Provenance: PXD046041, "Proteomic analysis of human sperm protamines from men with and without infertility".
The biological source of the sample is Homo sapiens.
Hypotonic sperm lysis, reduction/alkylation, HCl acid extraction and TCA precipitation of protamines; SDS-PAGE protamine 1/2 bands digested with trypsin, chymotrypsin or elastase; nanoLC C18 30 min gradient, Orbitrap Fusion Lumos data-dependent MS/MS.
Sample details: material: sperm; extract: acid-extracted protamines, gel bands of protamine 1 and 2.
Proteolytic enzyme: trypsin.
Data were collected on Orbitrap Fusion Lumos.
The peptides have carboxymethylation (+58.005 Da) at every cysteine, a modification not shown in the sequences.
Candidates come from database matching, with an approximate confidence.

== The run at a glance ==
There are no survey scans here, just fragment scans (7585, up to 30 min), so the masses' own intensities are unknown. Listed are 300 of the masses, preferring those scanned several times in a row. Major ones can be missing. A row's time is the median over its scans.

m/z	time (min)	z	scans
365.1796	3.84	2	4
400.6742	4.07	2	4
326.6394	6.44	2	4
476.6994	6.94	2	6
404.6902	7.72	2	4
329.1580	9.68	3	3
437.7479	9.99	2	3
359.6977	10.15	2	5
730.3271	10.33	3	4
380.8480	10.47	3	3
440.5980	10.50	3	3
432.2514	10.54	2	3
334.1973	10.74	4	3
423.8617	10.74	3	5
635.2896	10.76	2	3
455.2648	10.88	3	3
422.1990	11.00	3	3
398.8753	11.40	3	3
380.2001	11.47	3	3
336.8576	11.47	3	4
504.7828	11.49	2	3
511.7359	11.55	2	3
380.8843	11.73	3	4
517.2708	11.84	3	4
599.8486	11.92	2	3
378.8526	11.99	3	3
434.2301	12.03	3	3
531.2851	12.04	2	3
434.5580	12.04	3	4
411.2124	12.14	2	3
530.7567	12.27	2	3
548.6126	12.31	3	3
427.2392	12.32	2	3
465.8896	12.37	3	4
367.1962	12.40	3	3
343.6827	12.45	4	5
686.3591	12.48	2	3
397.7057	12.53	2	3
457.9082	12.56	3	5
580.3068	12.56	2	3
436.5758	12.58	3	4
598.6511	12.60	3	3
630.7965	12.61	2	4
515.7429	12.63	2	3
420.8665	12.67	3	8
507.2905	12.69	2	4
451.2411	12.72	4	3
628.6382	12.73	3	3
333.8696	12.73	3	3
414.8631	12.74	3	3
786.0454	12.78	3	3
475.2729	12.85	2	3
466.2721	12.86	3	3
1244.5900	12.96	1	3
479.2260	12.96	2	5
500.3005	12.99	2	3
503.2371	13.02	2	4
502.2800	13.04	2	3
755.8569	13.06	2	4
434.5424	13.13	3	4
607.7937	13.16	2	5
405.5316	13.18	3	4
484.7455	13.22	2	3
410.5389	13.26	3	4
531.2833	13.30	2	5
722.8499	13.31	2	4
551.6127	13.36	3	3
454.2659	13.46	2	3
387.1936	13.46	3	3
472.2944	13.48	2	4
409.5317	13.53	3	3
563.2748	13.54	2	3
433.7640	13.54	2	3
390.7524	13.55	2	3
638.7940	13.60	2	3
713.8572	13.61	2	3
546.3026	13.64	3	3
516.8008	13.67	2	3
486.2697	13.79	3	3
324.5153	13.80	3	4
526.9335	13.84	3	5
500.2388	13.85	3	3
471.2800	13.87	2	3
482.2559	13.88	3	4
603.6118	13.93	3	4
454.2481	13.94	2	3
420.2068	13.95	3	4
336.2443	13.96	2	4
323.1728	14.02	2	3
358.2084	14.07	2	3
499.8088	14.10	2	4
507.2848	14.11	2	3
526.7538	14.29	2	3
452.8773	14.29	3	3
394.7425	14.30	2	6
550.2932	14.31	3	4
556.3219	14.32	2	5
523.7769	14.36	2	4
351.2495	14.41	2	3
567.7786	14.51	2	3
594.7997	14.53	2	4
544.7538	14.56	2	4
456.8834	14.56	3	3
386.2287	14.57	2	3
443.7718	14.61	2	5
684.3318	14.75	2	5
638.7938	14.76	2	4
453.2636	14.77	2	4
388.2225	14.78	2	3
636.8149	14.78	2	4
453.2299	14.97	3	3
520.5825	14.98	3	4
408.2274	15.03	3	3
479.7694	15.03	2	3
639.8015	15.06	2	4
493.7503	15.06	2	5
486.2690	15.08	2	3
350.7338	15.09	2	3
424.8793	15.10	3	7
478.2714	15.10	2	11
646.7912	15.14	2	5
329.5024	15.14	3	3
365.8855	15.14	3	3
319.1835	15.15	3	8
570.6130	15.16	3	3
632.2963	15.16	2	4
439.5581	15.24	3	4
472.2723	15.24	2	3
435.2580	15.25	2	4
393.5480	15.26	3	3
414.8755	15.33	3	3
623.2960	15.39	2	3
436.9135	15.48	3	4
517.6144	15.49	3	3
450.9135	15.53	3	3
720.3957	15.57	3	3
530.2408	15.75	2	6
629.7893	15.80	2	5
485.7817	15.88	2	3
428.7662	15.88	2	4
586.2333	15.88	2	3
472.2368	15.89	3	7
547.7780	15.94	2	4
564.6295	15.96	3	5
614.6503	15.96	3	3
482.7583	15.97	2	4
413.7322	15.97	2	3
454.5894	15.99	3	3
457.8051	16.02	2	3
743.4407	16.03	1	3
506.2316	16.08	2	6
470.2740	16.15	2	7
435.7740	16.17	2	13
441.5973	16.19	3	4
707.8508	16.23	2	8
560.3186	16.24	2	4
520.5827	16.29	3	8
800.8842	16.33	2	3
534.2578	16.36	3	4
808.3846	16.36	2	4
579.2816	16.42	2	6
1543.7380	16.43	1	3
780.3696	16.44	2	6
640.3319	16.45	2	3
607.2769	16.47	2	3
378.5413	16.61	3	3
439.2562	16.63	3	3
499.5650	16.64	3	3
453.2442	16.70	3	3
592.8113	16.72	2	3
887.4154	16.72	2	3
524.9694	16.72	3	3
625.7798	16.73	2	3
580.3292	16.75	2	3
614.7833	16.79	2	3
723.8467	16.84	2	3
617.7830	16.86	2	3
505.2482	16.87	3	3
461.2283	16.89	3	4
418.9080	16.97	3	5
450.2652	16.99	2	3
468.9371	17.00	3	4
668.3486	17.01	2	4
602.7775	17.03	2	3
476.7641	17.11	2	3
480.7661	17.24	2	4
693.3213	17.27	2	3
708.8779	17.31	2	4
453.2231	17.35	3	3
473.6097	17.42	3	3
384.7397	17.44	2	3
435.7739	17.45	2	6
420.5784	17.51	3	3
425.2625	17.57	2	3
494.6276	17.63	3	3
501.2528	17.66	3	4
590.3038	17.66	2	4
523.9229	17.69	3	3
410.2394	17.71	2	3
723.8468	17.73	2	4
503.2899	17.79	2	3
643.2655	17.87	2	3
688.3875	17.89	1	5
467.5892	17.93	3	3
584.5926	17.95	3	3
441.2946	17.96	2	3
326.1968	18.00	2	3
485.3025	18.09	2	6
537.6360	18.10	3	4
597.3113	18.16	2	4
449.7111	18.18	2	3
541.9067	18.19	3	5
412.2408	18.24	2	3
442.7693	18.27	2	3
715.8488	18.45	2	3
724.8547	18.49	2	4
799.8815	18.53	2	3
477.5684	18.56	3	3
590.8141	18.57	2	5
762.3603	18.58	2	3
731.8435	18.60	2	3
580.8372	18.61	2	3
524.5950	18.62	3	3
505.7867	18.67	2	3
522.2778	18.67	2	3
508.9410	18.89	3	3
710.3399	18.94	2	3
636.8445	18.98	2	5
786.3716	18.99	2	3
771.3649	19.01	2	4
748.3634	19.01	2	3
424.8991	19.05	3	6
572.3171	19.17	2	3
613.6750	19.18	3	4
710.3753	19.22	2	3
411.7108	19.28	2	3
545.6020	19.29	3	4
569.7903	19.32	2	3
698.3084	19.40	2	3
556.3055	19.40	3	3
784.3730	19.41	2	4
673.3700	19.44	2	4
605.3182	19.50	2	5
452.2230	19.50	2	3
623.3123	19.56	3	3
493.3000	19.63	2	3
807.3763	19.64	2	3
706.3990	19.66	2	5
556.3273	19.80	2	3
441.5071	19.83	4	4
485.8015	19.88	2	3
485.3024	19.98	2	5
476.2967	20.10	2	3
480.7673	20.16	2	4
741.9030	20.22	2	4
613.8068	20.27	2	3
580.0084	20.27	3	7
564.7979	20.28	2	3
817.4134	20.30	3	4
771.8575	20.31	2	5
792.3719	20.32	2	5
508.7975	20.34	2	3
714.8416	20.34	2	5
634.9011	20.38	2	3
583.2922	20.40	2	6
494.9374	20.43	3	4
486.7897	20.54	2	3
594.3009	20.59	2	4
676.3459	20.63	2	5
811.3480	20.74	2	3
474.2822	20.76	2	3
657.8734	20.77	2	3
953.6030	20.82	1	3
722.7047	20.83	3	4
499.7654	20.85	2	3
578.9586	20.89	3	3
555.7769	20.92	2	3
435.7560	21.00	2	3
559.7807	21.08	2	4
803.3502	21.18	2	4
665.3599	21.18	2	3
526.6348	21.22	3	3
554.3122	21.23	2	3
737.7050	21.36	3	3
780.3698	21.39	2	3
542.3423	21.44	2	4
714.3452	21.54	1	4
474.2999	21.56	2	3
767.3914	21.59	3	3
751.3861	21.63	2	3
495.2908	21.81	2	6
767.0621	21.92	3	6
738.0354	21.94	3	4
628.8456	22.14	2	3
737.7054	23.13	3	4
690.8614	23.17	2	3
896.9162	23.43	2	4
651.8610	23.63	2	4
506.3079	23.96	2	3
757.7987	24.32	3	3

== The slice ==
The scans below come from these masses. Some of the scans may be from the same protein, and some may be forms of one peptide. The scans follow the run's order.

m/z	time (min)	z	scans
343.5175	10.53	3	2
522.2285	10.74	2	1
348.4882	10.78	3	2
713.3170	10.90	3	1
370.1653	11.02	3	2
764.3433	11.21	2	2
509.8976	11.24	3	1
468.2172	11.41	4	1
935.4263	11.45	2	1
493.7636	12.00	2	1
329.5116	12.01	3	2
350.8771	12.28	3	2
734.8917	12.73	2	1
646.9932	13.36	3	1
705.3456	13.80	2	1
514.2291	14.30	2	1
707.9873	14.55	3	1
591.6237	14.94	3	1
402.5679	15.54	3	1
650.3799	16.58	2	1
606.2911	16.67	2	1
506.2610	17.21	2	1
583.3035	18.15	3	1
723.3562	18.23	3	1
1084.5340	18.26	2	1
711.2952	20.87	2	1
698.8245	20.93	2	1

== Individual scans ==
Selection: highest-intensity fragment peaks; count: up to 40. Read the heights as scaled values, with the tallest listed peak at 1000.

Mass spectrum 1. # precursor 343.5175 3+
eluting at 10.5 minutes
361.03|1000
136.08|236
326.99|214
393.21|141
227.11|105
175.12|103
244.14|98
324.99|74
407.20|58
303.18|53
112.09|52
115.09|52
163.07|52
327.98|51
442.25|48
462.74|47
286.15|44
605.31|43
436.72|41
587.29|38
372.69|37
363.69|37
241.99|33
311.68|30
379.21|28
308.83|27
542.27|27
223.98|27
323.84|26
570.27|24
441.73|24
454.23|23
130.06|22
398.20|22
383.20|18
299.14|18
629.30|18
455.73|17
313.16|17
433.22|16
Peak annotations: imm(Y) at 136.08 | y(5)(2+) at 393.21 | b(2)-NH3 at 227.11 | y(1) at 175.12 | b(2) at 244.14 | b(3) at 407.20 | y(2) at 303.18 | imm(R-NH3) at 112.09 | y(3)-NH3 at 442.25 | y(6)-NH3(2+) at 462.74 | y(2)-NH3 at 286.15 | y(4)-NH3 at 605.31 | b(5)(2+) at 363.69 | y(4)(2+) at 311.68 | a(3) at 379.21 | a(4) at 542.27 | b(4) at 570.27
Peptide call: SRYYRQR (near certain)

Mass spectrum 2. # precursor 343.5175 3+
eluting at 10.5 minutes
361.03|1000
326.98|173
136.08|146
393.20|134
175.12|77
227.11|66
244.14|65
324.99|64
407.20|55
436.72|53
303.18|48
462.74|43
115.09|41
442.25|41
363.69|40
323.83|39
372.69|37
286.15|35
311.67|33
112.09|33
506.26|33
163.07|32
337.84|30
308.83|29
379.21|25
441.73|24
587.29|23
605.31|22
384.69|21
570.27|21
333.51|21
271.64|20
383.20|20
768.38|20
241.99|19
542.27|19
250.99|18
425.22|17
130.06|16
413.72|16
Same precursor as scan 1 and at about the same time. Shared peaks include scan 1's b(2), b(3), b(4), b(5)(2+), y(1), y(2), y(4)(2+) and y(5)(2+).
Peak annotations: imm(Y) at 136.08 | y(5)(2+) at 393.20 | y(1) at 175.12 | b(2)-NH3 at 227.11 | b(2) at 244.14 | b(3) at 407.20 | y(2) at 303.18 | y(6)-NH3(2+) at 462.74 | y(3)-NH3 at 442.25 | b(5)(2+) at 363.69 | y(2)-NH3 at 286.15 | y(4)(2+) at 311.67 | imm(R-NH3) at 112.09 | precursor-NH3(3+) at 337.84 | a(3) at 379.21 | y(4)-NH3 at 605.31 | y(5)-NH3(2+) at 384.69 | b(4) at 570.27 | y(5)-NH3 at 768.38 | a(4) at 542.27
Peptide call: SRYYRQR (near certain)

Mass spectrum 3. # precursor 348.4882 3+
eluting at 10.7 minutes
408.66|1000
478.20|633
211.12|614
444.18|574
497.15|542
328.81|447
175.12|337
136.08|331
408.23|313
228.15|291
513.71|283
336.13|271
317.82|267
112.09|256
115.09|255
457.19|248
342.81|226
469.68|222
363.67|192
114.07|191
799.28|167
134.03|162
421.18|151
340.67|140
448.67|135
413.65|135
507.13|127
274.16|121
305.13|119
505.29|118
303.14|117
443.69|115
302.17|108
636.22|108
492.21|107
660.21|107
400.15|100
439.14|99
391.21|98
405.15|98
Peak annotations: y(5)(2+) at 408.66 | y(6)-NH3(2+) at 478.20 | b(2)-NH3 at 211.12 | y(3) at 497.15 | y(1) at 175.12 | imm(Y) at 136.08 | b(2) at 228.15 | y(2) at 336.13 | imm(R-NH3) at 112.09 | precursor-NH3(3+) at 342.81 | y(5)-NH3 at 799.28 | b(4)(2+) at 274.16 | y(4)-NH3 at 636.22 | y(5)-NH3(2+) at 400.15 | b(3) at 391.21
Peptide call: ARYRCCR (near certain)

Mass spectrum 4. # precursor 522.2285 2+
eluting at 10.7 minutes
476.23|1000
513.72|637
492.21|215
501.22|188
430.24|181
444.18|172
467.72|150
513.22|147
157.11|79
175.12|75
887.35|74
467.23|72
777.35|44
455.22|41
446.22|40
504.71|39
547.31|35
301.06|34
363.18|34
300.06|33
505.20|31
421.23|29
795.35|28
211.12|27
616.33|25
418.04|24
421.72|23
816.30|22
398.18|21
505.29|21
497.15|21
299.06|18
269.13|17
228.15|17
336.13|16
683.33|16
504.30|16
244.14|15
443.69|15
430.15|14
Same neutral mass as scan 3, in a different charge state and at about the same time. Shared peaks include scan 3's b(2), y(1), y(2) and y(3).
Peak annotations: precursor-NH3(2+) at 513.72 | precursor-H2O(2+) at 513.22 | y(1)-H2O at 157.11 | y(1) at 175.12 | b(4) at 547.31 | b(2)-NH3 at 211.12 | y(5) at 816.30 | y(3) at 497.15 | b(2) at 228.15 | y(2) at 336.13
Peptide call: ARYRCCR (very likely)

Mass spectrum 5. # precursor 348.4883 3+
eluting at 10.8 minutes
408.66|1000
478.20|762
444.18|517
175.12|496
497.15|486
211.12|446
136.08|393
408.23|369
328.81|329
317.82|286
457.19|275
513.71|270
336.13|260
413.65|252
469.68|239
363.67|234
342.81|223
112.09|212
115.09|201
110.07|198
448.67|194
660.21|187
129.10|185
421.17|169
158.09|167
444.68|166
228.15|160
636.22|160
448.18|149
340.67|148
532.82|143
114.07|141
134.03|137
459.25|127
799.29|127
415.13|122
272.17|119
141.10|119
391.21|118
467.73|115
The same precursor as scan 3 and at about the same time. The peaks in common include that scan's b(2), b(3), y(1), y(2), y(3) and y(5)(2+).
Peak annotations: y(5)(2+) at 408.66 | y(6)-NH3(2+) at 478.20 | y(1) at 175.12 | y(3) at 497.15 | b(2)-NH3 at 211.12 | imm(Y) at 136.08 | y(2) at 336.13 | precursor-NH3(3+) at 342.81 | imm(R-NH3) at 112.09 | y(1)-NH3 at 158.09 | b(2) at 228.15 | y(4)-NH3 at 636.22 | y(5)-NH3 at 799.29 | b(3) at 391.21
Peptide call: ARYRCCR (near certain)

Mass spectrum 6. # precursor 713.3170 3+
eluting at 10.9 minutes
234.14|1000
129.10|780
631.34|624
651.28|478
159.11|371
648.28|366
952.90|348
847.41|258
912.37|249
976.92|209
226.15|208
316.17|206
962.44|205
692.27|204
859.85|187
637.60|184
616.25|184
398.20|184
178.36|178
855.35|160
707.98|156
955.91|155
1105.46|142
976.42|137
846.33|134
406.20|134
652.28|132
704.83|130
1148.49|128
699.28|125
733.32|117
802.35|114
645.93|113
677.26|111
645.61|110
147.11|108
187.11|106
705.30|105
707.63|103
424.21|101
Peak annotations: y(2) at 234.14 | y(1)-H2O at 129.10 | y(6) at 631.34 | y(18)(3+) at 651.28 | a(2) at 159.11 | b(18)(2+) at 952.90 | y(8) at 847.41 | y(17)(2+) at 912.37 | y(18)(2+) iso1 at 976.92 | internal PK at 226.15 | y(6)(2+) at 316.17 | y(9) at 962.44 | internal PKGD at 398.20 | y(16)(2+) at 855.35 | b(10) at 1105.46 | y(18)(2+) at 976.42 | y(16)-H2O(2+) at 846.33 | y(4) at 406.20 | y(11) at 1148.49 | y(14)(2+) at 733.32 | b(7) at 802.35 | y(1) at 147.11 | b(2) at 187.11 | precursor-NH3(3+) at 707.63 | y(8)(2+) at 424.21
Peptide call: SVKNDEESTDADSEPKGDSK (near certain)

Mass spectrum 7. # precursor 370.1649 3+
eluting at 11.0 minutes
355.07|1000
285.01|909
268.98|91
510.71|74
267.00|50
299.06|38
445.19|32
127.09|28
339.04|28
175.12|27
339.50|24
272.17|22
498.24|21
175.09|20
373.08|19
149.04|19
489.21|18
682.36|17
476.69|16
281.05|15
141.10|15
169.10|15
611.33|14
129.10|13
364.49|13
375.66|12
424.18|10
Peak annotations: y(7)-NH3(2+) at 510.71 | y(6)-NH3(2+) at 445.19 | y(1) at 175.12 | y(2) at 272.17 | a(2) at 175.09 | precursor-NH3(3+) at 364.49 | y(5)(2+) at 375.66
Peptide call: AMRCCRPR (very likely)

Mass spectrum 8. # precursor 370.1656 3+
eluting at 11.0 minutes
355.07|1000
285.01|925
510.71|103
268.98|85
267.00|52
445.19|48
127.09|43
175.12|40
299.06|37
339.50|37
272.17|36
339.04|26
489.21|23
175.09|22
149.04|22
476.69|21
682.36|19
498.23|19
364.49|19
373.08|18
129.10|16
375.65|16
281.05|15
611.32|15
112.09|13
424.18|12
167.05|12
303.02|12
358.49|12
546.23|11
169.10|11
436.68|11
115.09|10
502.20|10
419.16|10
Same precursor as scan 7 and at about the same time. Shared peaks include scan 7's y(1), y(2) and y(5)(2+).
Peak annotations: y(7)-NH3(2+) at 510.71 | y(6)-NH3(2+) at 445.19 | y(1) at 175.12 | y(2) at 272.17 | a(2) at 175.09 | precursor-NH3(3+) at 364.49 | y(5)(2+) at 375.65 | imm(R-NH3) at 112.09 | b(6)(2+) at 419.16
Peptide call: AMRCCRPR (very likely)

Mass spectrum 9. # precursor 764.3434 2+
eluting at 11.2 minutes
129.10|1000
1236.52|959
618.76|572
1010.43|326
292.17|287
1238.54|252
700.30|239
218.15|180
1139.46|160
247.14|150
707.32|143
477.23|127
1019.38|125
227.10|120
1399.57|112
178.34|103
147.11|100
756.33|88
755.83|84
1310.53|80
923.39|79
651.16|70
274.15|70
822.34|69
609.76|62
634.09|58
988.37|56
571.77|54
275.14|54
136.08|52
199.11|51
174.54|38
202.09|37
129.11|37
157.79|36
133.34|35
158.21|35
Peak annotations: y(1)-H2O at 129.10 | y(12) at 1236.52 | y(12)(2+) at 618.76 | y(10) at 1010.43 | b(2) at 292.17 | y(13)(2+) at 700.30 | y(2) at 218.15 | y(11) at 1139.46 | y(7) at 707.32 | y(5) at 477.23 | internal PE at 227.10 | y(13) at 1399.57 | y(1) at 147.11 | precursor-NH3(2+) iso1 at 756.33 | precursor-NH3(2+) at 755.83 | b(12) at 1310.53 | y(9) at 923.39 | b(2)-H2O at 274.15 | y(8) at 822.34 | y(12)-H2O(2+) at 609.76 | b(2)-NH3 at 275.14 | imm(Y) at 136.08 | internal PE-CO at 199.11
Peptide call: KYPESTDTESGDAK (near certain)

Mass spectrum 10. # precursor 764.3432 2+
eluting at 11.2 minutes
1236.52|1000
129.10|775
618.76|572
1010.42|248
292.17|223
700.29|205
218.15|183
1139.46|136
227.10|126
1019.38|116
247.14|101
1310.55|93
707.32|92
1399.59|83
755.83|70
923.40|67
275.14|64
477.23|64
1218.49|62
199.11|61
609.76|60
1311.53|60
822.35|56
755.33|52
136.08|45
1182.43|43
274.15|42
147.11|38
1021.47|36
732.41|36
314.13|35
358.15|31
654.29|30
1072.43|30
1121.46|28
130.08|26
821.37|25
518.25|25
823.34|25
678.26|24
Same precursor as scan 9 and at about the same time. The peaks in common include that scan's y(8), y(9), y(10), y(11), y(12), y(12)(2+), y(13) and y(13)(2+).
Peak annotations: y(12) at 1236.52 | y(1)-H2O at 129.10 | y(12)(2+) at 618.76 | y(10) at 1010.42 | b(2) at 292.17 | y(13)(2+) at 700.29 | y(2) at 218.15 | y(11) at 1139.46 | internal PE at 227.10 | b(12) at 1310.55 | y(7) at 707.32 | y(13) at 1399.59 | precursor-NH3(2+) at 755.83 | y(9) at 923.40 | b(2)-NH3 at 275.14 | y(5) at 477.23 | y(12)-H2O at 1218.49 | internal PE-CO at 199.11 | y(12)-H2O(2+) at 609.76 | y(8) at 822.35 | precursor-H2O(2+) at 755.33 | imm(Y) at 136.08 | b(2)-H2O at 274.15 | y(1) at 147.11 | internal PES at 314.13 | b(10)-NH3 at 1121.46 | y(1)-NH3 at 130.08 | b(7) at 821.37 | b(4) at 518.25
Peptide call: KYPESTDTESGDAK (near certain)

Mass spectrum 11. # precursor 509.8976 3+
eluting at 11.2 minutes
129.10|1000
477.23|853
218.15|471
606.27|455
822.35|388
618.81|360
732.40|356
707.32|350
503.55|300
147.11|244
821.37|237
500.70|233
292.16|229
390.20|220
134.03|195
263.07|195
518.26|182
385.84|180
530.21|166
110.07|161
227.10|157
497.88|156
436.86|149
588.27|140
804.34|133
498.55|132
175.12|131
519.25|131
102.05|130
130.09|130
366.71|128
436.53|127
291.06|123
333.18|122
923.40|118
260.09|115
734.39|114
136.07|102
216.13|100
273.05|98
Same neutral mass as scan 10, at another charge and at about the same time. Recurring here: that scan's b(4), b(7), y(1), y(2), y(5), y(7), y(8) and y(9).
Peak annotations: y(1)-H2O at 129.10 | y(5) at 477.23 | y(2) at 218.15 | y(6) at 606.27 | y(8) at 822.35 | y(7) at 707.32 | y(1) at 147.11 | b(7) at 821.37 | b(2) at 292.16 | y(4) at 390.20 | b(4) at 518.26 | internal PESTD at 530.21 | internal PE at 227.10 | b(5)-NH3 at 588.27 | b(7)-NH3 at 804.34 | imm(E) at 102.05 | y(1)-NH3 at 130.09 | y(3) at 333.18 | y(9) at 923.40 | internal SGD at 260.09 | imm(Y) at 136.07
Peptide call: KYPESTDTESGDAK (near certain)

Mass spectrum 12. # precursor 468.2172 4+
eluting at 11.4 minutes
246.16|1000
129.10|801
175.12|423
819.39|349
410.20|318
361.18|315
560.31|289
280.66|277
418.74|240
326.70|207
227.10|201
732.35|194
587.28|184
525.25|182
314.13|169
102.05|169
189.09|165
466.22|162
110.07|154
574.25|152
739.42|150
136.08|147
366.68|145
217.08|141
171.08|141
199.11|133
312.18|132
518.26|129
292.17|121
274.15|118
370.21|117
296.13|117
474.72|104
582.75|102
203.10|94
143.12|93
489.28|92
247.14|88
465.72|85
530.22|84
Against scan 9, this peptide measures about 342.17 Da heavier. Shared peaks include that scan's b(2). Moved by the same mass: that scan's y(1) to 489.28 (y(4) here), y(2) to 560.31 (y(5) here), y(5) to 819.39 (y(8) here).
Peak annotations: y(2) at 246.16 | y(1) at 175.12 | y(8) at 819.39 | y(8)(2+) at 410.20 | y(3) at 361.18 | y(5) at 560.31 | y(5)(2+) at 280.66 | internal PE at 227.10 | y(7) at 732.35 | b(5)-H2O at 587.28 | y(10)(2+) at 525.25 | internal PES at 314.13 | imm(E) at 102.05 | internal ST at 189.09 | y(11)-NH3(2+) at 574.25 | imm(Y) at 136.08 | y(7)(2+) at 366.68 | internal ES at 217.08 | internal ST-H2O at 171.08 | internal PE-CO at 199.11 | b(4) at 518.26 | b(2) at 292.17 | b(2)-H2O at 274.15 | internal PES-H2O at 296.13 | y(9)(2+) at 474.72 | y(11)(2+) at 582.75 | y(4) at 489.28 | y(9)-H2O(2+) at 465.72
Peptide call: KYPESTDTESGDAKDAR (near certain)

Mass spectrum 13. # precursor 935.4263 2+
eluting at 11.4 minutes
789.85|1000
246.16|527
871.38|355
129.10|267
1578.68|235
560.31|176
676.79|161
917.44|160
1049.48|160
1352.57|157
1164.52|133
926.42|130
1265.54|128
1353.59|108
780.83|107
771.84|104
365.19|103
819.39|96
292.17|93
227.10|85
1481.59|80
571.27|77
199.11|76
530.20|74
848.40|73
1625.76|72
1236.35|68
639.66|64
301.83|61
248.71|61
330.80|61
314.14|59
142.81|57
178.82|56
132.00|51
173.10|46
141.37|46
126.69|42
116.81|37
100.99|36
The same neutral mass as scan 12, at another charge and at about the same time. The peaks in common include that scan's b(2), y(2), y(5) and y(8).
Peak annotations: y(15)(2+) at 789.85 | y(2) at 246.16 | y(16)(2+) at 871.38 | y(15) at 1578.68 | y(5) at 560.31 | y(13)(2+) at 676.79 | y(10) at 1049.48 | y(13) at 1352.57 | y(11) at 1164.52 | precursor-H2O(2+) at 926.42 | y(12) at 1265.54 | y(15)-H2O(2+) at 780.83 | y(8) at 819.39 | b(2) at 292.17 | internal PE at 227.10 | internal PE-CO at 199.11 | internal PESTD at 530.20 | internal PES at 314.14
Peptide call: KYPESTDTESGDAKDAR (near certain)

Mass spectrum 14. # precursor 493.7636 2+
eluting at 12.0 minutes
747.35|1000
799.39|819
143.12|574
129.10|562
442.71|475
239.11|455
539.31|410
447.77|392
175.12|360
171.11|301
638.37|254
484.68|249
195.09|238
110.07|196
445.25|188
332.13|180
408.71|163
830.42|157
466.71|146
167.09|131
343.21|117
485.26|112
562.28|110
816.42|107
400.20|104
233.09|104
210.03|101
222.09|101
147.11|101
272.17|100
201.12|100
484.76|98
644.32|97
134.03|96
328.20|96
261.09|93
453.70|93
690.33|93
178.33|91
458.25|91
Peak annotations: y(7)-NH3 at 799.39 | a(2) at 143.12 | y(5)-NH3 at 539.31 | y(1) at 175.12 | b(2) at 171.11 | y(6)-NH3 at 638.37 | b(3) at 332.13 | y(7)(2+) at 408.71 | y(3) at 343.21 | precursor-H2O(2+) iso1 at 485.26 | y(7) at 816.42 | y(7)-NH3(2+) at 400.20 | internal VC-CO at 233.09 | y(2) at 272.17 | precursor-H2O(2+) at 484.76 | b(6) at 644.32 | y(6)(2+) at 328.20 | internal VC at 261.09 | y(8)(2+) at 458.25
Peptide call: AVCVGRAPR (near certain)

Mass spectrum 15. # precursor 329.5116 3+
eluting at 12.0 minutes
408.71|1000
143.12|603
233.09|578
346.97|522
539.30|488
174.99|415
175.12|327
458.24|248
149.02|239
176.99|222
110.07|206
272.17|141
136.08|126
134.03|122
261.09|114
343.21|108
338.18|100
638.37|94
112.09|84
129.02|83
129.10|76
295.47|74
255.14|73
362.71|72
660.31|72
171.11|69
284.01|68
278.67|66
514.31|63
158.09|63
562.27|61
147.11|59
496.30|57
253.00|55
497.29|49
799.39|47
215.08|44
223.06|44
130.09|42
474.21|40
Same neutral mass as scan 14, at another charge and at about the same time. The peaks in common include scan 14's b(2), y(1), y(2), y(3), y(7)(2+) and y(8)(2+).
Peak annotations: y(7)(2+) at 408.71 | a(2) at 143.12 | internal VC-CO at 233.09 | y(5)-NH3 at 539.30 | y(1) at 175.12 | y(8)(2+) at 458.24 | y(2) at 272.17 | internal VC at 261.09 | y(3) at 343.21 | y(6)-NH3 at 638.37 | imm(R-NH3) at 112.09 | y(2)-NH3 at 255.14 | b(2) at 171.11 | y(5)(2+) at 278.67 | y(1)-NH3 at 158.09 | y(7)-NH3 at 799.39 | internal CVGR at 474.21
Peptide call: AVCVGRAPR (near certain)

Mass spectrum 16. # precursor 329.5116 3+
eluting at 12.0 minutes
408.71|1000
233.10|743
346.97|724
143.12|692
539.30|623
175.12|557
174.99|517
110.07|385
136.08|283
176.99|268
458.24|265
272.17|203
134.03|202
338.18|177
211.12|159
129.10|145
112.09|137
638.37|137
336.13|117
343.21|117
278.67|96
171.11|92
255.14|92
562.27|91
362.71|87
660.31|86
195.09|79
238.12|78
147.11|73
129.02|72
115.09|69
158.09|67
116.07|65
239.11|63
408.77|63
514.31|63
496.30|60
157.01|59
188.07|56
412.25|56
The same precursor as scan 15 and at about the same time. The peaks in common include that scan's b(2), y(1), y(2), y(3), y(5)(2+), y(7)(2+) and y(8)(2+).
Peak annotations: y(7)(2+) at 408.71 | a(2) at 143.12 | y(5)-NH3 at 539.30 | y(1) at 175.12 | y(8)(2+) at 458.24 | y(2) at 272.17 | imm(R-NH3) at 112.09 | y(6)-NH3 at 638.37 | y(3) at 343.21 | y(5)(2+) at 278.67 | b(2) at 171.11 | y(2)-NH3 at 255.14 | y(1)-NH3 at 158.09
Peptide call: AVCVGRAPR (near certain)

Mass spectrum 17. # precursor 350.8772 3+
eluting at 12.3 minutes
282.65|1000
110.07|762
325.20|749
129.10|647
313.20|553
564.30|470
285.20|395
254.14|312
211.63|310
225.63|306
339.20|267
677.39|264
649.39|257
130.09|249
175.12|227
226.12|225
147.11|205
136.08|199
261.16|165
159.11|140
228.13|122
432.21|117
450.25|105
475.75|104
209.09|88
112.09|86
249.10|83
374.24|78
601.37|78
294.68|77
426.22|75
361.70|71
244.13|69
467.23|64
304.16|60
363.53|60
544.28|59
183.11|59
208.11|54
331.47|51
Peak annotations: b(6)(2+) at 282.65 | imm(H) at 110.07 | y(1)-H2O at 129.10 | b(3) at 313.20 | b(6) at 564.30 | a(3) at 285.20 | b(5)(2+) at 254.14 | b(4)(2+) at 225.63 | b(7)(2+) at 339.20 | b(7) at 677.39 | a(7) at 649.39 | y(1)-NH3 at 130.09 | y(1) at 147.11 | y(2) at 261.16 | internal LN at 228.13 | b(4) at 450.25 | imm(R-NH3) at 112.09 | y(3) at 374.24 | y(6) at 601.37 | y(2)-NH3 at 244.13
Peptide call: RGVHGGILNK (near certain)

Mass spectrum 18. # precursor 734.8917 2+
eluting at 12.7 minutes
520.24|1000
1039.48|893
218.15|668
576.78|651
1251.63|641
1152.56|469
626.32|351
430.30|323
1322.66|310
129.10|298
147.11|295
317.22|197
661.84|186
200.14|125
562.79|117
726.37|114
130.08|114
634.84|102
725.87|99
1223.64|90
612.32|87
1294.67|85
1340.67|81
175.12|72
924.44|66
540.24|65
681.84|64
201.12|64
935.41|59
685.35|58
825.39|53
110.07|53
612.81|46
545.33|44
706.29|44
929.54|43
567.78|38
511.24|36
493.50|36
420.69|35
Peak annotations: b(9)(2+) at 520.24 | b(9) at 1039.48 | y(2) at 218.15 | b(10)(2+) at 576.78 | b(11) at 1251.63 | b(10) at 1152.56 | b(11)(2+) at 626.32 | y(4) at 430.30 | b(12) at 1322.66 | y(1)-H2O at 129.10 | y(1) at 147.11 | y(3) at 317.22 | b(12)(2+) at 661.84 | y(2)-H2O at 200.14 | precursor-NH3(2+) at 726.37 | y(1)-NH3 at 130.08 | y(11)(2+) at 634.84 | a(11) at 1223.64 | a(12) at 1294.67 | b(5) at 540.24 | b(2) at 201.12 | b(7) at 825.39 | imm(H) at 110.07 | y(5) at 545.33 | y(8) at 929.54 | b(10)-H2O(2+) at 567.78 | b(9)-H2O(2+) at 511.24
Peptide call: VTSHDREVDIVAK (near certain)

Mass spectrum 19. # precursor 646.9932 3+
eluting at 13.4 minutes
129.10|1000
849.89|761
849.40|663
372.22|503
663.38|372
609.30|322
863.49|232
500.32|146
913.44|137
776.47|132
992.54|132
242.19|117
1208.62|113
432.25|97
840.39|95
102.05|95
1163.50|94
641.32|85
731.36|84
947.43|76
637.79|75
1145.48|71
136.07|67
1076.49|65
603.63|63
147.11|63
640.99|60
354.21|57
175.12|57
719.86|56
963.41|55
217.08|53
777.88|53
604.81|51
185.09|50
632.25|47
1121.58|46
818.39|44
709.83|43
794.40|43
Peak annotations: y(1)-H2O at 129.10 | y(16)(2+) iso1 at 849.89 | y(16)(2+) at 849.40 | y(4) at 372.22 | y(6) at 663.38 | y(17)(3+) at 609.30 | y(8) at 863.49 | y(5) at 500.32 | y(17)(2+) at 913.44 | y(7) at 776.47 | y(9) at 992.54 | b(2) at 242.19 | y(11) at 1208.62 | y(8)(2+) at 432.25 | y(16)-H2O(2+) at 840.39 | imm(E) at 102.05 | b(11) at 1163.50 | precursor-NH3(3+) at 641.32 | b(7) at 731.36 | b(9) at 947.43 | b(11)-H2O at 1145.48 | imm(Y) at 136.07 | b(10) at 1076.49 | y(1) at 147.11 | precursor-H2O(3+) at 640.99 | y(4)-H2O at 354.21 | y(13)(2+) at 719.86 | internal DT at 217.08 | y(11)(2+) at 604.81 | y(10) at 1121.58 | b(8) at 818.39
Peptide call: IKGSDTESEESLYKPGAK (near certain)

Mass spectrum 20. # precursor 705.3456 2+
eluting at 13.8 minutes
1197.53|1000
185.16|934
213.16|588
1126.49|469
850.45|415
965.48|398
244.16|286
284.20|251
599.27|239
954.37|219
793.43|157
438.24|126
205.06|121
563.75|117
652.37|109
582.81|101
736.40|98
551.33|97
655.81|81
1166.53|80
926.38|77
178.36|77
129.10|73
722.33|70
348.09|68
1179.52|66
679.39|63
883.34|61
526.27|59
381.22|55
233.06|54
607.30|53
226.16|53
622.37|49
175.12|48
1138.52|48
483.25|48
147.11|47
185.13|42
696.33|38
Peak annotations: y(13) at 1197.53 | a(2) at 185.16 | b(2) at 213.16 | y(12) at 1126.49 | y(10) at 850.45 | y(11) at 965.48 | y(2) at 244.16 | b(3) at 284.20 | y(13)(2+) at 599.27 | y(9) at 793.43 | y(4) at 438.24 | internal AC-CO at 205.06 | y(12)(2+) at 563.75 | y(8) at 736.40 | y(5) at 551.33 | y(14)(2+) at 655.81 | b(13) at 1166.53 | y(1)-H2O at 129.10 | internal ACD at 348.09 | y(13)-H2O at 1179.52 | y(7) at 679.39 | y(3) at 381.22 | internal AC at 233.06 | y(2)-H2O at 226.16 | y(6) at 622.37 | a(13) at 1138.52 | y(11)(2+) at 483.25 | y(1) at 147.11 | internal IA at 185.13
Peptide call: VIACDGGGGALGHPK (near certain)

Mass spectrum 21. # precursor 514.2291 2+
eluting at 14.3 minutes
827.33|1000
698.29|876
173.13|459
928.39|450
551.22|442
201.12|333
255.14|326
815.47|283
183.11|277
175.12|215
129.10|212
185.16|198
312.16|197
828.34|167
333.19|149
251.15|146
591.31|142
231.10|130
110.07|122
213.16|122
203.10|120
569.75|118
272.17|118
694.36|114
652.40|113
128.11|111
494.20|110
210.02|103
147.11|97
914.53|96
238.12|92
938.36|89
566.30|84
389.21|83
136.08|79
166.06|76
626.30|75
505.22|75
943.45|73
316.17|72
Peak annotations: y(7) at 827.33 | y(6) at 698.29 | a(2) at 173.13 | y(8) at 928.39 | y(5) at 551.22 | b(2) at 201.12 | b(2)-H2O at 183.11 | y(1) at 175.12 | b(3)-H2O at 312.16 | y(3) at 333.19 | internal TE at 231.10 | internal TE-CO at 203.10 | y(4) at 494.20 | precursor-H2O(2+) at 505.22 | y(3)-NH3 at 316.17
Peptide call: VTEFGCGTR (near certain)

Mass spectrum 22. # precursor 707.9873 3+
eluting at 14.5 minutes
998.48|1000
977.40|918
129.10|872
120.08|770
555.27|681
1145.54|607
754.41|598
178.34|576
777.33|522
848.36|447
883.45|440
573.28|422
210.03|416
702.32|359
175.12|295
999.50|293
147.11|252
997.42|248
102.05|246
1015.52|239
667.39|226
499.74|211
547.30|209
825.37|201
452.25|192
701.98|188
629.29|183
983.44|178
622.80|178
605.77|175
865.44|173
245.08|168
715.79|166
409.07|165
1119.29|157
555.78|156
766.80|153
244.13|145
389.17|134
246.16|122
Peak annotations: y(9) at 998.48 | b(9) at 977.40 | y(1)-H2O at 129.10 | imm(F) at 120.08 | y(10) at 1145.54 | y(7) at 754.41 | b(7) at 777.33 | b(8) at 848.36 | y(8) at 883.45 | y(10)(2+) at 573.28 | precursor-NH3(3+) at 702.32 | y(1) at 147.11 | y(18)(2+) at 997.42 | imm(E) at 102.05 | y(6) at 667.39 | y(9)(2+) at 499.74 | y(4) at 452.25 | precursor-H2O(3+) at 701.98 | y(11)-NH3(2+) at 629.29 | y(8)-H2O at 865.44 | internal DE at 245.08 | b(2) at 244.13 | b(7)(2+) at 389.17
Peptide call: KDTESTDAEFDESSKTGFK (near certain)

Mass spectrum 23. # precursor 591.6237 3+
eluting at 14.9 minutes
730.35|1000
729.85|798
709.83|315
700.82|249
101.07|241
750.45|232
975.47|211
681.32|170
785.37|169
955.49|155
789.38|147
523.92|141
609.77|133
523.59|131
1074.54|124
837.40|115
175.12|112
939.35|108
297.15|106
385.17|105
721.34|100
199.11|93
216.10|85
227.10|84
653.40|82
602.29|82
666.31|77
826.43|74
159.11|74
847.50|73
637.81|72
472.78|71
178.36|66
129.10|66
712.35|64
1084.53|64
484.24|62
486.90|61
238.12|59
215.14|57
Peak annotations: y(12)(2+) iso1 at 730.35 | y(12)(2+) at 729.85 | imm(Q) at 101.07 | y(7) at 975.47 | y(11)(2+) at 681.32 | y(13)-NH3(2+) at 785.37 | y(6) at 789.38 | y(8) at 1074.54 | y(14)(2+) at 837.40 | y(1) at 175.12 | b(3)-H2O at 297.15 | internal PSAE at 385.17 | y(12)-NH3(2+) at 721.34 | y(9)(2+) at 602.29 | a(2) at 159.11 | y(10)(2+) at 637.81 | internal PSAEV at 484.24 | y(12)(3+) at 486.90
Peptide call: VSQPSAEVWNENKER (near certain)

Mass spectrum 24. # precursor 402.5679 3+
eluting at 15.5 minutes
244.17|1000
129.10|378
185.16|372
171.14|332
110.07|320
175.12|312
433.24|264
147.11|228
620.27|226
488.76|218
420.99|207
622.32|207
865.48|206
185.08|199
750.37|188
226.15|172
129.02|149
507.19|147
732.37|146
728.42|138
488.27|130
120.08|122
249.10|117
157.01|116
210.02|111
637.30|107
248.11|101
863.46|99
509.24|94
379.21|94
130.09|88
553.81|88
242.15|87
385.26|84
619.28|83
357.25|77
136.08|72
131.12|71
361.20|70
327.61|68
Peak annotations: y(2) at 244.17 | y(1)-H2O at 129.10 | a(2) at 185.16 | imm(H) at 110.07 | y(7)(2+) at 433.24 | y(1) at 147.11 | y(8)-NH3(2+) at 488.76 | y(7) at 865.48 | y(2)-H2O at 226.15 | y(6) at 728.42 | y(8)-H2O(2+) at 488.27 | internal HEEL at 509.24 | internal LQH at 379.21 | y(1)-NH3 at 130.09 | y(9)(2+) at 553.81 | internal LQ at 242.15 | y(3) at 357.25
Peptide call: VLQHEELLPK (near certain)

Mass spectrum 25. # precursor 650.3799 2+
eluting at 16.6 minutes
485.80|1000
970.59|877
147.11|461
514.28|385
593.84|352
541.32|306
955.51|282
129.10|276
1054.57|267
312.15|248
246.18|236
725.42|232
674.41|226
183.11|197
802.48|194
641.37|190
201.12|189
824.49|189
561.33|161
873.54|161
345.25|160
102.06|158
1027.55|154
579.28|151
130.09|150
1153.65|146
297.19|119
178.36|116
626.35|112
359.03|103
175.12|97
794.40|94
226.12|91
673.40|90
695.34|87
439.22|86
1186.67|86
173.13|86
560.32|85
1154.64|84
Peak annotations: y(9)(2+) at 485.80 | y(9) at 970.59 | y(1) at 147.11 | y(11)(2+) at 593.84 | y(10)-H2O(2+) at 541.32 | b(9) at 955.51 | y(1)-H2O at 129.10 | b(10) at 1054.57 | b(3)-H2O at 312.15 | y(2) at 246.18 | y(6) at 674.41 | b(2)-H2O at 183.11 | precursor-H2O(2+) at 641.37 | b(2) at 201.12 | y(5) at 561.33 | y(8) at 873.54 | y(3) at 345.25 | imm(E) at 102.06 | y(1)-NH3 at 130.09 | b(11) at 1153.65 | internal PAK at 297.19 | b(6) at 626.35 | y(11) at 1186.67 | a(2) at 173.13
Peptide call: LSEPAKITDVVK (near certain)

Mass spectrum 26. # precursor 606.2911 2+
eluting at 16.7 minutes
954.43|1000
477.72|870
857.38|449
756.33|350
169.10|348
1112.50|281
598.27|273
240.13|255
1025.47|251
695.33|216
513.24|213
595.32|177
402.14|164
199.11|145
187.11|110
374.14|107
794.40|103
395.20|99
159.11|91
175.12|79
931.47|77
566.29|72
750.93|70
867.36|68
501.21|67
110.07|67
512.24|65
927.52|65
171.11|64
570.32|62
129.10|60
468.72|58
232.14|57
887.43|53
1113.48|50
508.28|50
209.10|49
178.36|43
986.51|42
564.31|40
Peak annotations: y(8) at 954.43 | y(8)(2+) at 477.72 | y(7) at 857.38 | y(6) at 756.33 | b(2)-H2O at 169.10 | y(10) at 1112.50 | b(3)-H2O at 240.13 | y(9) at 1025.47 | y(9)(2+) at 513.24 | y(5) at 595.32 | internal PT at 199.11 | b(2) at 187.11 | y(3) at 395.20 | a(2) at 159.11 | y(1) at 175.12 | internal PT-CO at 171.11 | y(8)-H2O(2+) at 468.72 | y(2) at 232.14 | y(4) at 508.28
Peptide call: VSAPTCSIYGR (near certain)

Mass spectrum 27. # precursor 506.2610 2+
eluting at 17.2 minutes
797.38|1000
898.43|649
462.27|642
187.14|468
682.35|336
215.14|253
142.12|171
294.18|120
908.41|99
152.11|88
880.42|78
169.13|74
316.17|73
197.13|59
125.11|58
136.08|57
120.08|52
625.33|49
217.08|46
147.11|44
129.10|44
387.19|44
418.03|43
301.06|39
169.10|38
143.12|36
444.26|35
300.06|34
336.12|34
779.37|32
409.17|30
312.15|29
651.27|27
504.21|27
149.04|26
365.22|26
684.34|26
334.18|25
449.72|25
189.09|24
Peak annotations: y(7) at 797.38 | y(8) at 898.43 | y(4) at 462.27 | a(2) at 187.14 | y(6) at 682.35 | b(2) at 215.14 | y(2) at 294.18 | y(8)-H2O at 880.42 | internal PAF at 316.17 | b(2)-H2O at 197.13 | imm(Y) at 136.08 | imm(F) at 120.08 | y(5) at 625.33 | internal TD at 217.08 | y(1) at 147.11 | y(1)-H2O at 129.10 | b(4) at 387.19 | internal PA at 169.10 | y(4)-H2O at 444.26 | internal DGY at 336.12 | y(7)-H2O at 779.37 | b(3)-H2O at 312.15 | y(3) at 365.22 | y(8)(2+) at 449.72 | internal TD-CO at 189.09
Peptide call: LTDGYPAFK (near certain)

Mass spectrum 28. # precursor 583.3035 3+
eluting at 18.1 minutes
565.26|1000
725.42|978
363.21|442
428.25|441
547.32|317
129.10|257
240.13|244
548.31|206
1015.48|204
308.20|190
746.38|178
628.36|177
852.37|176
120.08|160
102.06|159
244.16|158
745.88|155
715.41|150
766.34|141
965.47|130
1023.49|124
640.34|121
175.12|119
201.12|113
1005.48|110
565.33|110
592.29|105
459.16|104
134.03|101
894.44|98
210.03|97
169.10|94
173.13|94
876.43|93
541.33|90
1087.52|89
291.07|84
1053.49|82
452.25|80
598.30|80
Peak annotations: y(7) at 725.42 | y(7)(2+) at 363.21 | y(4) at 428.25 | b(5)-H2O at 547.32 | y(1)-H2O at 129.10 | b(2)-H2O at 240.13 | b(5)-NH3 at 548.31 | y(9) at 1015.48 | internal PPL at 308.20 | y(6) at 628.36 | a(1) at 102.06 | y(2) at 244.16 | y(14)(2+) at 745.88 | b(7)-H2O at 715.41 | b(9) at 1023.49 | internal SL at 201.12 | b(9)-H2O at 1005.48 | b(5) at 565.33 | y(11)(2+) at 592.29 | b(8) at 894.44 | b(3)-H2O(2+) at 169.10 | internal SL-CO at 173.13 | b(8)-H2O at 876.43 | y(5) at 541.33 | internal CE at 291.07 | b(4) at 452.25
Peptide call: EKPPLPACEPSLPSPK (near certain)

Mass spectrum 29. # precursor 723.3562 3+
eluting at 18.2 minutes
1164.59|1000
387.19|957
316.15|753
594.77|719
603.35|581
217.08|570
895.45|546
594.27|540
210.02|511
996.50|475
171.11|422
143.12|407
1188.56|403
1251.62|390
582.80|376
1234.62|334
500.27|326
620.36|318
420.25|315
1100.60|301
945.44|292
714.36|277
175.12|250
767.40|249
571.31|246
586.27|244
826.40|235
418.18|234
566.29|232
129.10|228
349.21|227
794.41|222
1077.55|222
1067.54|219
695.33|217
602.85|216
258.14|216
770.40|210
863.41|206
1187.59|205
Peak annotations: y(12) at 1164.59 | b(4) at 387.19 | b(3) at 316.15 | b(2) at 217.08 | y(9) at 895.45 | y(10) at 996.50 | internal VA at 171.11 | internal VA-CO at 143.12 | y(13) at 1251.62 | y(12)(2+) at 582.80 | b(5) at 500.27 | y(6) at 620.36 | y(4) at 420.25 | y(7) at 767.40 | b(6) at 571.31 | y(1)-H2O at 129.10 | y(3) at 349.21 | y(11) at 1067.54 | b(9) at 770.40
Peptide call: TDVAIAGAAM[+15.9949]SPATGAM[+15.9949]SIATTK (near certain)

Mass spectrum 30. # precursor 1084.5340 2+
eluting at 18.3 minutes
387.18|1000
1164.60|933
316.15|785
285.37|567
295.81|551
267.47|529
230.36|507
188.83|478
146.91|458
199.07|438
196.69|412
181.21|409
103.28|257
The same neutral mass as scan 29, in a different charge state and at about the same time. The peaks in common include that scan's b(3), b(4) and y(12).
Peak annotations: b(4) at 387.18 | y(12) at 1164.60 | b(3) at 316.15 | b(2)-H2O at 199.07
Peptide call: TDVAIAGAAM[+15.9949]SPATGAM[+15.9949]SIATTK (toss-up)

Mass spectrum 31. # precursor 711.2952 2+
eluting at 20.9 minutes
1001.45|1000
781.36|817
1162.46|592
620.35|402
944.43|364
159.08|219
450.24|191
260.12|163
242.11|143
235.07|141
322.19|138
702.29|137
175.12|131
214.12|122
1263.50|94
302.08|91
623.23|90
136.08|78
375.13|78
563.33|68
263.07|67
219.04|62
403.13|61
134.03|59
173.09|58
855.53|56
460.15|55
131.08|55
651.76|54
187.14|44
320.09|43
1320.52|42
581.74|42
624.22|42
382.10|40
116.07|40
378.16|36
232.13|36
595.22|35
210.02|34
Peak annotations: y(8) at 1001.45 | y(6) at 781.36 | y(9) at 1162.46 | y(5) at 620.35 | y(7) at 944.43 | b(2) at 159.08 | y(3) at 450.24 | b(3) at 260.12 | b(3)-H2O at 242.11 | internal TC-CO at 235.07 | y(2) at 322.19 | precursor-H2O(2+) at 702.29 | y(1) at 175.12 | y(10) at 1263.50 | internal GTC-H2O at 302.08 | imm(Y) at 136.08 | y(4) at 563.33 | internal TC at 263.07 | internal CG at 219.04 | b(4)-H2O at 403.13 | b(5)-H2O at 460.15 | a(2) at 131.08 | y(11)-H2O(2+) at 651.76 | internal GTC at 320.09 | y(11) at 1320.52 | y(9)(2+) at 581.74 | internal CGY at 382.10 | a(3) at 232.13
Peptide call: TGTCGYCGLQFR (near certain)

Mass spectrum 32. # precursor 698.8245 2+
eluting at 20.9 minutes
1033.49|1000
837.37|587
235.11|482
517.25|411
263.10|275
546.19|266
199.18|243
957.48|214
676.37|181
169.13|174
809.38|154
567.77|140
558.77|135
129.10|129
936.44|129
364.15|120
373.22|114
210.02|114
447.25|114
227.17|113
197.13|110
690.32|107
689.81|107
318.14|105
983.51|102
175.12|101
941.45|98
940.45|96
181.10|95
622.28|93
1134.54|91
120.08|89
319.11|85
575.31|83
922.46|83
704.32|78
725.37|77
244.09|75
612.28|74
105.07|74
Peak annotations: y(9) at 1033.49 | y(7) at 837.37 | a(2) at 235.11 | y(9)(2+) at 517.25 | b(2) at 263.10 | internal PV-CO at 169.13 | y(10)(2+) at 567.77 | y(10)-H2O(2+) at 558.77 | y(8) at 936.44 | b(3) at 364.15 | internal PV at 197.13 | y(1) at 175.12 | y(10) at 1134.54 | imm(F) at 120.08 | y(5) at 575.31
Peptide call: DFTPVCTTELGR (near certain)

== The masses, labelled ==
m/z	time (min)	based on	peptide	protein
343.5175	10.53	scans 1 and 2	SRYYRQR	PRM1
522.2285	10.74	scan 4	ARYRCCR	PRM1
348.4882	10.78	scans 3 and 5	ARYRCCR	PRM1
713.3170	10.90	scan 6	SVKNDEESTDADSEPKGDSK	CYLC1
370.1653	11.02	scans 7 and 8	AMRCCRPR	PRM1
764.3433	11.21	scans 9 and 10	KYPESTDTESGDAK	CYLC1
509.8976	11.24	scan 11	KYPESTDTESGDAK	CYLC1
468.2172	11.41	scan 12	KYPESTDTESGDAKDAR	CYLC1
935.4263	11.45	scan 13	KYPESTDTESGDAKDAR	CYLC1
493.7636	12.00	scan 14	AVCVGRAPR	PFN3
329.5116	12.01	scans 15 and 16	AVCVGRAPR	PFN3
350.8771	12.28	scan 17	RGVHGGILNK	PFN3
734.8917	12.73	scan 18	VTSHDREVDIVAK	GARIN3
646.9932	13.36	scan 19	IKGSDTESEESLYKPGAK	CYLC1
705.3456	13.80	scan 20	VIACDGGGGALGHPK	NDUFS6
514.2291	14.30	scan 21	VTEFGCGTR	SPMIP5
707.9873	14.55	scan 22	KDTESTDAEFDESSKTGFK	CYLC1
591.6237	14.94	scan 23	VSQPSAEVWNENKER	GARIN3
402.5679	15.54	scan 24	VLQHEELLPK	SPMIP5
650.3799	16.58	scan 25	LSEPAKITDVVK	KLK2
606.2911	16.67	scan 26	VSAPTCSIYGR	CIMAP1B
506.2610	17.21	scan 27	LTDGYPAFK	SPMIP9
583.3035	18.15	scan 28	EKPPLPACEPSLPSPK	CYLC1
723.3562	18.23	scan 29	TDVAIAGAAM[+15.9949]SPATGAM[+15.9949]SIATTK	GARIN3
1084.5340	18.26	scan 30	TDVAIAGAAM[+15.9949]SPATGAM[+15.9949]SIATTK (uncertain)	GARIN3, if the peptide is right
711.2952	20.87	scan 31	TGTCGYCGLQFR	NDUFS6
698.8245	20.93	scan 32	DFTPVCTTELGR	PRDX6

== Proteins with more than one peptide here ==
- Scans 1, 2, 3, 4, 5, 7 and 8: 3 peptides of Sperm protamine P1 (PRM1, P04553). These scans cover residues 2-8, 13-19 and 36-43 of its 51 residues.
- Scans 6, 9, 10, 11, 12, 13, 19, 22 and 28: 6 peptides of Cylicin-1 (CYLC1, P35663). These scans cover residues 365-381, 436-455, 515-533, 538-555 and 605-620 of its 651 residues.
- Scans 14, 15, 16 and 17: 2 peptides of Profilin-3 (PFN3, P60673). These scans cover residues 97-105 and 114-123 of its 137 residues.
- Scans 18, 23 and 29: 3 peptides of Golgi-associated RAB2 interactor protein 3 (GARIN3, Q8TC56). These scans cover residues 280-302, 417-431 and 551-563 of its 605 residues. Scan 30 may belong here too.
- Scans 20 and 31: 2 peptides of NADH dehydrogenase [ubiquinone] iron-sulfur protein 6, mitochondrial (NDUFS6, O75380). These scans cover residues 84-98 and 109-120 of its 124 residues.
- Scans 21 and 24: 2 peptides of Sperm-associated microtubule inner protein 5 (SPMIP5, Q8WW14). These scans cover residues 117-125 and 170-179 of its 234 residues.